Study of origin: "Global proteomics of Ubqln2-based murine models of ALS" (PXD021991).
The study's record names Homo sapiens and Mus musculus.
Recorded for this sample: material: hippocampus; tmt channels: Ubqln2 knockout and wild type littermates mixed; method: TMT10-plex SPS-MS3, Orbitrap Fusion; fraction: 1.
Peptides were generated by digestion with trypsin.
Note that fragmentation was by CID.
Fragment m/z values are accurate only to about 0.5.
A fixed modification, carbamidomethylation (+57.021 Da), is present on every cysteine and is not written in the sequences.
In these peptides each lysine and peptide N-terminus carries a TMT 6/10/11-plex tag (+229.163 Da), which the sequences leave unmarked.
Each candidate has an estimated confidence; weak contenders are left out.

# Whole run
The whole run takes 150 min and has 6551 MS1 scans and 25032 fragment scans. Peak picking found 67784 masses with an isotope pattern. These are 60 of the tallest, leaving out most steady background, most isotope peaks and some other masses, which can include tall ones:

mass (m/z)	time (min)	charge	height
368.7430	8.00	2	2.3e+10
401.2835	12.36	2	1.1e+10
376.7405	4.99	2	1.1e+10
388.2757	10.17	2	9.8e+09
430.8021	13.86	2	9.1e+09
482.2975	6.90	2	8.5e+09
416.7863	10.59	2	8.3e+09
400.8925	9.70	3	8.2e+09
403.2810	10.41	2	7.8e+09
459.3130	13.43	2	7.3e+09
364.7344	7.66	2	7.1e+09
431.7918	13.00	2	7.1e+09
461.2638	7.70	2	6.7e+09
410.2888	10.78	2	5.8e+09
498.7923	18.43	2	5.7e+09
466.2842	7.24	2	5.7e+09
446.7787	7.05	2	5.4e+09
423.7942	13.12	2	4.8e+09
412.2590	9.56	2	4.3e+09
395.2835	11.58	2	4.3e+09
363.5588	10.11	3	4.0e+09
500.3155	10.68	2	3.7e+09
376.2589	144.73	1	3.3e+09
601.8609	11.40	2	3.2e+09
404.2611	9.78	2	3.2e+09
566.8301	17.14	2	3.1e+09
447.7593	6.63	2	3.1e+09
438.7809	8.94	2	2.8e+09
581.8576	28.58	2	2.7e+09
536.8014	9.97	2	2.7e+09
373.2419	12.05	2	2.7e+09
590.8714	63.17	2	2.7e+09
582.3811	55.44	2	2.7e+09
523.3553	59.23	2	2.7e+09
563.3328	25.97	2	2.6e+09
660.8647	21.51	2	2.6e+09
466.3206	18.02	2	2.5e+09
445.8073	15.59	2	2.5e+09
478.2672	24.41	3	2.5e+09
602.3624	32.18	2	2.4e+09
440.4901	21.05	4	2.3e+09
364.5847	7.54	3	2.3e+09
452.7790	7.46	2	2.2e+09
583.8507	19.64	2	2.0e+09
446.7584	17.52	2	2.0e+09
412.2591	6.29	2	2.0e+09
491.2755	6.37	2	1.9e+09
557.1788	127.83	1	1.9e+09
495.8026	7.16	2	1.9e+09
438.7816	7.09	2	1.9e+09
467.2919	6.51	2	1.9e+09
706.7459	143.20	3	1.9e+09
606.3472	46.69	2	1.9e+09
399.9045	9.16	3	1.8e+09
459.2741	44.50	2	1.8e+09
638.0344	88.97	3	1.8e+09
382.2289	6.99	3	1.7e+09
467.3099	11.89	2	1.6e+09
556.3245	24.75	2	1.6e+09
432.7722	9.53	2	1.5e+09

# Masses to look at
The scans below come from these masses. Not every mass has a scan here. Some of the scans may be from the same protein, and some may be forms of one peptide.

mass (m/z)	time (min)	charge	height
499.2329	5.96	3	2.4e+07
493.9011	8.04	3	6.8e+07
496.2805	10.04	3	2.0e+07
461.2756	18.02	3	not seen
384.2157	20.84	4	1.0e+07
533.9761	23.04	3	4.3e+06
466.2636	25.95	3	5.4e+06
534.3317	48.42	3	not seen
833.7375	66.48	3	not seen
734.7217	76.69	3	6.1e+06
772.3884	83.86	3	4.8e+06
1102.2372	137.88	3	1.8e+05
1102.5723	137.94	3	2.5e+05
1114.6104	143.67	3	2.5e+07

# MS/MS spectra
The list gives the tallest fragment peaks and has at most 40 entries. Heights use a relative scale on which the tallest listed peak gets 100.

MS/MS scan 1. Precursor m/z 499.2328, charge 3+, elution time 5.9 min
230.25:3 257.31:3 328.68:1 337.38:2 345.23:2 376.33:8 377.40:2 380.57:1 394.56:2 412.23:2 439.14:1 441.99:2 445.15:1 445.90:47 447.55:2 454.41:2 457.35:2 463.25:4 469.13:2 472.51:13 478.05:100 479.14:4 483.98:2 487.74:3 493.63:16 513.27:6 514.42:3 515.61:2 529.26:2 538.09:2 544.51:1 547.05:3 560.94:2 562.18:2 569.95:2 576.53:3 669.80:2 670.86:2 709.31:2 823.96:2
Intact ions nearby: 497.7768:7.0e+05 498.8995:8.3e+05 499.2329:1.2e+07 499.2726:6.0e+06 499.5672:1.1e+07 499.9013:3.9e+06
What each peak is: 493.63 = p-H2O+++; 376.33 = y1; 513.27 = y2; 257.31 = y2++; 576.53 = y7++; 514.42 = y2 13C; 345.23 = b1; 560.94 = b7++; 377.40 = y1 13C
ID: DCGM(+15.99)NCHK (secure, 99%)
Protein: RAS guanyl-releasing protein 1 (Rasgrp1, Q9Z1S3)

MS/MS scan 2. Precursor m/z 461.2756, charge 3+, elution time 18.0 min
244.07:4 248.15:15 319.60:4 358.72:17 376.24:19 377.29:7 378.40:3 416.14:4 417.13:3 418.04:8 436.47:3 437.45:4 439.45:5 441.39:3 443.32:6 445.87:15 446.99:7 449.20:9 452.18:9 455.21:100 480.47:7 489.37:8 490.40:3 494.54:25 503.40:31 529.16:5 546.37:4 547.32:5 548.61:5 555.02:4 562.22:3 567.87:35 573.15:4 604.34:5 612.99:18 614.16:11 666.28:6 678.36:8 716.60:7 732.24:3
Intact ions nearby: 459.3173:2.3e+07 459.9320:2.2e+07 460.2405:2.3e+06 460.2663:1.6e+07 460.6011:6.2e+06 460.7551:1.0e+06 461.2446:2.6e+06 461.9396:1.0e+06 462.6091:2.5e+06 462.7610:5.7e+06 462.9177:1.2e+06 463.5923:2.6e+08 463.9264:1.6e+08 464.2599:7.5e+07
What each peak is: -
ID: no peptide assigned

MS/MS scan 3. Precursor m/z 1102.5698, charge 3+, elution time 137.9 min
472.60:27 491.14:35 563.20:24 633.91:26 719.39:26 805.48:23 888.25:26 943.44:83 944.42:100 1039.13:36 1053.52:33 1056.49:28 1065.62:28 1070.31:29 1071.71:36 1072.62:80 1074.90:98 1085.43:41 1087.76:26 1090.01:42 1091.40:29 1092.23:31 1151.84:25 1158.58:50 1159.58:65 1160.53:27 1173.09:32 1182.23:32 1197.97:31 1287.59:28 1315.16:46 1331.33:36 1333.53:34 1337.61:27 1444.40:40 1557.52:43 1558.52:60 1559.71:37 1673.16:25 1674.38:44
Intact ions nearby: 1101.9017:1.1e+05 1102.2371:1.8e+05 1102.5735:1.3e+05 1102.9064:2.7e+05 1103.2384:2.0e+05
What each peak is: 1074.90 = b20++; 943.44 = y6; 1558.52 = b13; 1158.58 = y8; 1559.71 = b13 13C; 1071.71 = y7; 1039.13 = b19++; 491.14 = y2; 1182.23 = b22++; 1173.09 = b22-H2O++; 1065.62 = b20-H2O++; 1287.59 = b24++; 472.60 = y6++; 719.39 = b5; 563.20 = b3
ID: FADVGLGEN(+0.98)QALLDSDSGGASQPLLEDK (uncertain, 40%); else FADVGLGENQALLDSDSGGASQPLLEDK with an M+1 precursor (outside chance, 25%); else FADVGLGENQ(+0.98)ALLDSDSGGASQPLLEDK (outside chance, 15%); else FADVGLGENQALLDSDSGGASQ(+0.98)PLLEDK (outside chance, 5%)
A deamidated peptide is hard to tell from a heavier isotope of the unmodified one.
Protein: Protein WWC2 (Wwc2, Q6NXJ0)

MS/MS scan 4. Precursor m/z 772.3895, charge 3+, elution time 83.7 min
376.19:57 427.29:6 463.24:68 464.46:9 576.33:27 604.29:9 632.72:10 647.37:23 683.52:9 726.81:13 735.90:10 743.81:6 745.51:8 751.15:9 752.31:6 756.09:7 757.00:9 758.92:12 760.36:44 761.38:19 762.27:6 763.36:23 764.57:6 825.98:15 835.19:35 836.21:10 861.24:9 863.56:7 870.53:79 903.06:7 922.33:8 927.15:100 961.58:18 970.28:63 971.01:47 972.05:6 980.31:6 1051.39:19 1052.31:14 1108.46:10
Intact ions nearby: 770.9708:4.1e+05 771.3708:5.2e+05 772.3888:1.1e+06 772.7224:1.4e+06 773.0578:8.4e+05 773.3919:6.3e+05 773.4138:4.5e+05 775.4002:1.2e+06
What each peak is: 927.15 = b15++; 870.53 = b14++; 463.24 = y2; 970.28 = b16++; 376.19 = y1; 835.19 = b13++; 576.33 = y3; 647.37 = y4; 1051.39 = b7; 961.58 = b16-H2O++; 825.98 = b13-H2O++; 1052.31 = b7 13C; 726.81 = b11++; 1108.46 = b8; 632.72 = y10++; 604.29 = y9++; 683.52 = b10++; 861.24 = b14-H2O++; 922.33 = b6; 863.56 = y6
ID: LDFTESEGPCSSEALSK (secure, 99%)
Protein: Eukaryotic translation initiation factor 4 gamma 3 (Eif4g3, Q80XI3)

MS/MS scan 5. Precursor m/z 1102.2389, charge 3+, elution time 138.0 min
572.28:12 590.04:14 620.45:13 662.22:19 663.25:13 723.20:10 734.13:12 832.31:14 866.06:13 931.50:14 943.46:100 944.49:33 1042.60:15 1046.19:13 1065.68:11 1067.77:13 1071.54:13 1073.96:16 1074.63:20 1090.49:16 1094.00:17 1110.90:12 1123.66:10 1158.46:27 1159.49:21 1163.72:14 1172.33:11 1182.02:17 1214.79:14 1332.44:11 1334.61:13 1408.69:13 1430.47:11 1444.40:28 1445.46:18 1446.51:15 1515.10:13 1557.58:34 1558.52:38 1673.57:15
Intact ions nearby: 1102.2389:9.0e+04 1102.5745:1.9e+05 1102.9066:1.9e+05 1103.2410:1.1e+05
What each peak is: 943.46 = y6; 1558.52 = b13 13C; 1557.58 = b13; 944.49 = y6 13C; 1158.46 = y8; 1159.49 = y8 13C; 662.22 = b4; 1073.96 = b20++; 832.31 = b6; 1071.54 = y7; 1430.47 = y12
ID: FADVGLGENQALLDSDSGGASQPLLEDK (probable, 90%)
Protein: Protein WWC2 (Wwc2, Q6NXJ0)

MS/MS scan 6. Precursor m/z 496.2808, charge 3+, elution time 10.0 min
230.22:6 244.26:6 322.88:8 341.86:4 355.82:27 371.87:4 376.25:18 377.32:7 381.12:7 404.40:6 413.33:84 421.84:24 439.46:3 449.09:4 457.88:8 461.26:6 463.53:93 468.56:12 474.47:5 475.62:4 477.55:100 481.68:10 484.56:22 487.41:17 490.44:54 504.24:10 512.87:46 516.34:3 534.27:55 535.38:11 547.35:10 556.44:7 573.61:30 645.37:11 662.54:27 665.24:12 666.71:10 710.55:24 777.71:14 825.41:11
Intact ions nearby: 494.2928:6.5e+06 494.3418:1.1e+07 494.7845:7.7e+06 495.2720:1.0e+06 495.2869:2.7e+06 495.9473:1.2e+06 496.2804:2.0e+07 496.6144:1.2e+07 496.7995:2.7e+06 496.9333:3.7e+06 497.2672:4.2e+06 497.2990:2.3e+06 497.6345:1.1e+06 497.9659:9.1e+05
What each peak is: 477.55 = b6++; 463.53 = y2; 413.33 = b5++; 534.27 = y3; 490.44 = p-H2O+++; 512.87 = b7++; 355.82 = b4++; 662.54 = y4; 710.55 = b4; 376.25 = y1; 777.71 = y5; 468.56 = b6-H2O++; 825.41 = b5; 535.38 = y3 13C; 547.35 = b8-H2O++; 504.24 = b7-H2O++ or b7-NH3++; 457.88 = y6++; 322.88 = y4-H2O++; 404.40 = b5-H2O++; 449.09 = y6-H2O++; 516.34 = y3-H2O
ID: LTEHDQASK (secure, 99%)
Protein: Nuclear mitotic apparatus protein 1 (Numa1, E9Q7G0)

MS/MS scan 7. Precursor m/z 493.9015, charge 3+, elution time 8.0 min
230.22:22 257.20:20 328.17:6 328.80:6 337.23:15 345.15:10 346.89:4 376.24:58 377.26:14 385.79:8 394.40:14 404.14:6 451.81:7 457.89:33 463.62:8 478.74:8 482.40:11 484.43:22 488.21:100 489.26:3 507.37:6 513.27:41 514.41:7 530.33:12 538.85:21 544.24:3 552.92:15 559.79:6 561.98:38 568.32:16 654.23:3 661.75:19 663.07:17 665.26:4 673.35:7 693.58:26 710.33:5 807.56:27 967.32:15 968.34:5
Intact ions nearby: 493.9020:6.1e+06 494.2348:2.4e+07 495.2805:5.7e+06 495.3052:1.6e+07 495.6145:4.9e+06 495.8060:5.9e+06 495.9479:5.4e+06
Compared with scan 1, the neutral mass is about 15.99 Da lighter. Shared peaks include scan 1's b1, y1, y2 and y2++. Shifted by that mass, divided by the ion's charge: scan 1's b7++ to 552.92, y7++ to 568.32.
What each peak is: 376.24 = y1; 513.27 = y2; 484.43 = b6++; 257.20 = y2++; 568.32 = y7++; 337.23 = y3++; 552.92 = b7++; 967.32 = b6; 394.40 = y4++; 377.26 = y1 13C; 345.15 = b1; 673.35 = y3; 514.41 = y2 13C; 404.14 = b5++; 968.34 = b6 13C
ID: DCGMNCHK (secure, 99%)
Protein: RAS guanyl-releasing protein 1 (Rasgrp1, Q9Z1S3)

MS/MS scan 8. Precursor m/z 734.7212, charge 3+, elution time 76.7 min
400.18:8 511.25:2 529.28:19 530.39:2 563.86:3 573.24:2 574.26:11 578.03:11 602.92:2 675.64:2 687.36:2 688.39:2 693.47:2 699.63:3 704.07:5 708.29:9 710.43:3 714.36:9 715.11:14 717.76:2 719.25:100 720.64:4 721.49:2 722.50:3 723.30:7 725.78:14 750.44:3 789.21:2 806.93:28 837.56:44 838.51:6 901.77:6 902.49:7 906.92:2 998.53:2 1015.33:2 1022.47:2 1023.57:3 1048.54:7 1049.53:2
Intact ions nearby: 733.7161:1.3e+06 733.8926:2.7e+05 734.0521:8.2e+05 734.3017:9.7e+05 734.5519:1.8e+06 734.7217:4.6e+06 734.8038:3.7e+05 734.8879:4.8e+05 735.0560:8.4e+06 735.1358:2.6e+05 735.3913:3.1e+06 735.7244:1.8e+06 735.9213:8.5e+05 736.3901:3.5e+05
What each peak is: 837.56 = y14++ or b13++; 529.28 = y4 or b3; 715.11 = b11-NH3++; 578.03 = b8++; 714.36 = b11-H2O++; 1048.54 = y9; 723.30 = b11++; 1049.53 = y9 13C
ID: GLEGPWERPPPLDEPQR (probable, 90%)
Protein: Protein phosphatase 1 regulatory subunit 1B (Ppp1r1b, Q60829)

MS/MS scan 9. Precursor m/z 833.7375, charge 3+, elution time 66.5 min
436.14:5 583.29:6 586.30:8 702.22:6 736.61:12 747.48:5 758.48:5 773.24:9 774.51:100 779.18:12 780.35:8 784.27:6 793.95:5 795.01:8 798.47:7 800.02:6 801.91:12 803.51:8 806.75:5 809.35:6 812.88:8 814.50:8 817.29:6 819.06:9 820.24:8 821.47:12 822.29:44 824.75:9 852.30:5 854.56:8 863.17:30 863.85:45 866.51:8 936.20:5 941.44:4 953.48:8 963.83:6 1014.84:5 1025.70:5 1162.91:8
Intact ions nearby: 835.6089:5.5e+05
What each peak is: 774.51 = b5; 863.85 = y16++; 779.18 = y6; 953.48 = y8; 866.51 = y7; 583.29 = y4; 436.14 = y3; 941.44 = b7-NH3
ID: NTETVPSQN(+0.98)NSGSSSPVFNFR (outside chance, 30%); else NTETVPSQNN(+0.98)SGSSSPVFNFR (outside chance, 30%); else NTETVPSQ(+0.98)NNSGSSSPVFNFR (outside chance, 15%); else N(+0.98)TETVPSQNNSGSSSPVFNFR (outside chance, 10%)
Too few site-determining ions to place the modification firmly.
Protein: Calmodulin-regulated spectrin-associated protein 3 (Camsap3, Q80VC9)

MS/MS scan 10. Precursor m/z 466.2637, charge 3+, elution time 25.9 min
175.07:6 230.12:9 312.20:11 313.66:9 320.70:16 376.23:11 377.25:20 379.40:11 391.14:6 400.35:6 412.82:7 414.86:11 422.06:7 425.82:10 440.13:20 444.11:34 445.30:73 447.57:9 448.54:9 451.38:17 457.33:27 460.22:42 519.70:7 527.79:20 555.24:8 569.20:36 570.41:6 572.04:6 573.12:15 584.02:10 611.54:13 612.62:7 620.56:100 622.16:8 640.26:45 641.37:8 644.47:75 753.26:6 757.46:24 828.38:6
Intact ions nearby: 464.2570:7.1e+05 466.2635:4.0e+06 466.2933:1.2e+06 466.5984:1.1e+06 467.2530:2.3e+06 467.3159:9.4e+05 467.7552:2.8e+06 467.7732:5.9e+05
What each peak is: 644.47 = b4; 640.26 = y5; 460.22 = p-H2O+++; 569.20 = y4; 444.11 = a2; 757.46 = b5; 440.13 = y3; 377.25 = y6++; 320.70 = y5++; 573.12 = b3; 379.40 = b5++; 312.20 = y2; 414.86 = b6++; 555.24 = b3-H2O; 641.37 = y5 13C; 622.16 = y5-H2O; 412.82 = y7++; 422.06 = y3-H2O; 519.70 = y9++; 828.38 = b6; 175.07 = y1; 753.26 = y6
ID: ELTALAEQHR (secure, 99%)
Protein: Golgin subfamily A member 4 (Golga4, Q91VW5)

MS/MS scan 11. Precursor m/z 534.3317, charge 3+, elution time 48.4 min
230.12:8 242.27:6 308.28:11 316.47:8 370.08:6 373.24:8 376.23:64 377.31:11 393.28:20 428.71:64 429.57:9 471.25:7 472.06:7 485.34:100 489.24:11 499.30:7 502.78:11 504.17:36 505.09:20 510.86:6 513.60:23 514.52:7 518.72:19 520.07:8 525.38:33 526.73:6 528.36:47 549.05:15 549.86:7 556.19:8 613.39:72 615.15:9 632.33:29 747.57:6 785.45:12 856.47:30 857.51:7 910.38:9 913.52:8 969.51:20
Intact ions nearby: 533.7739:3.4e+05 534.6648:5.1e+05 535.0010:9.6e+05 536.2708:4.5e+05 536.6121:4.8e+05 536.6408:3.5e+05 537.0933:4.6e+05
What each peak is: 485.34 = b8++; 613.39 = b10++; 428.71 = b7++; 376.23 = y1; 528.36 = p-H2O+++; 504.17 = y2; 856.47 = b7; 632.33 = y3; 969.51 = b8; 393.28 = b6++; 785.45 = b6; 377.31 = y1 13C; 373.24 = y4++; 857.51 = b7 13C; 471.25 = a3; 499.30 = b3
ID: VAVSQAALQQK (secure, 99%)
Protein: Protein WWC2 (Wwc2, Q6NXJ0)

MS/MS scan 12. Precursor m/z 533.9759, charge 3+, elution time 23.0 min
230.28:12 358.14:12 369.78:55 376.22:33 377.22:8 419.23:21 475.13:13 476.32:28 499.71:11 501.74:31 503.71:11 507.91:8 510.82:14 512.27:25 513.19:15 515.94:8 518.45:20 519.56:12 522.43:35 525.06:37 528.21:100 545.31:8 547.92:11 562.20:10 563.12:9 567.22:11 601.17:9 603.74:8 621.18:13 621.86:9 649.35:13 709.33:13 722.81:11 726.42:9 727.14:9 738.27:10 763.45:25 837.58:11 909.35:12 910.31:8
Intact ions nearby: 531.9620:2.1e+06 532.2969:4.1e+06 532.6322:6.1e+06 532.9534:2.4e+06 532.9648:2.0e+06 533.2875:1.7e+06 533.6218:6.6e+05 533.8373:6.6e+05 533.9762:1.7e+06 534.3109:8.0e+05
What each peak is: 528.21 = p-H2O+++; 369.78 = b4++; 376.22 = y1; 476.32 = b6++; 763.45 = y5; 419.23 = b5++; 510.82 = b7-H2O++; 621.18 = y9++; 475.13 = y2; 649.35 = y4; 358.14 = y1-H2O; 837.58 = b5; 738.27 = b4; 562.20 = y3; 601.17 = b3; 545.31 = y3-NH3; 603.74 = b9-H2O++; 377.22 = y1 13C
ID: ELEHVNSSVK (secure, 99%)
Protein: Golgin subfamily A member 4 (Golga4, Q91VW5)

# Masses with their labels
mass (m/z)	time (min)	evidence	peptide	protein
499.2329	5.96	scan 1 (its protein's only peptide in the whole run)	DCGM(+15.99)NCHK	Rasgrp1 (rests on one peptide)
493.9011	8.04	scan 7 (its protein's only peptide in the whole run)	DCGMNCHK	Rasgrp1 (rests on one peptide)
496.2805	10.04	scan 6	LTEHDQASK	Numa1
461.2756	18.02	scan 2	unknown	-
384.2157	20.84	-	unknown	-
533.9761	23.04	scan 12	ELEHVNSSVK	Golga4
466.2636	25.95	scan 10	ELTALAEQHR	Golga4
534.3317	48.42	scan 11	VAVSQAALQQK	Wwc2
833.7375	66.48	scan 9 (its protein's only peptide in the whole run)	NTETVPSQN(+0.98)NSGSSSPVFNFR (site uncertain)	Camsap3 (rests on one peptide)
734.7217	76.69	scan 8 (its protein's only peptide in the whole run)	GLEGPWERPPPLDEPQR	Ppp1r1b (rests on one peptide)
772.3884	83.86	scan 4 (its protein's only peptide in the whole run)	LDFTESEGPCSSEALSK	Eif4g3 (rests on one peptide)
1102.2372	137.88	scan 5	FADVGLGENQALLDSDSGGASQPLLEDK	Wwc2
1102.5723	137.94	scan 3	FADVGLGEN(+0.98)QALLDSDSGGASQPLLEDK (uncertain)	Wwc2
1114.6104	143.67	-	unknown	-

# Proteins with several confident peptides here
- Scans 3, 5 and 11: 2 peptides of Protein WWC2 (Wwc2, Q6NXJ0). These scans cover residues 593-620 and 771-781 of its 1187 residues.
- Scans 10 and 12: 2 peptides of Golgin subfamily A member 4 (Golga4, Q91VW5). These scans cover residues 624-633 and 1622-1631 of its 2238 residues.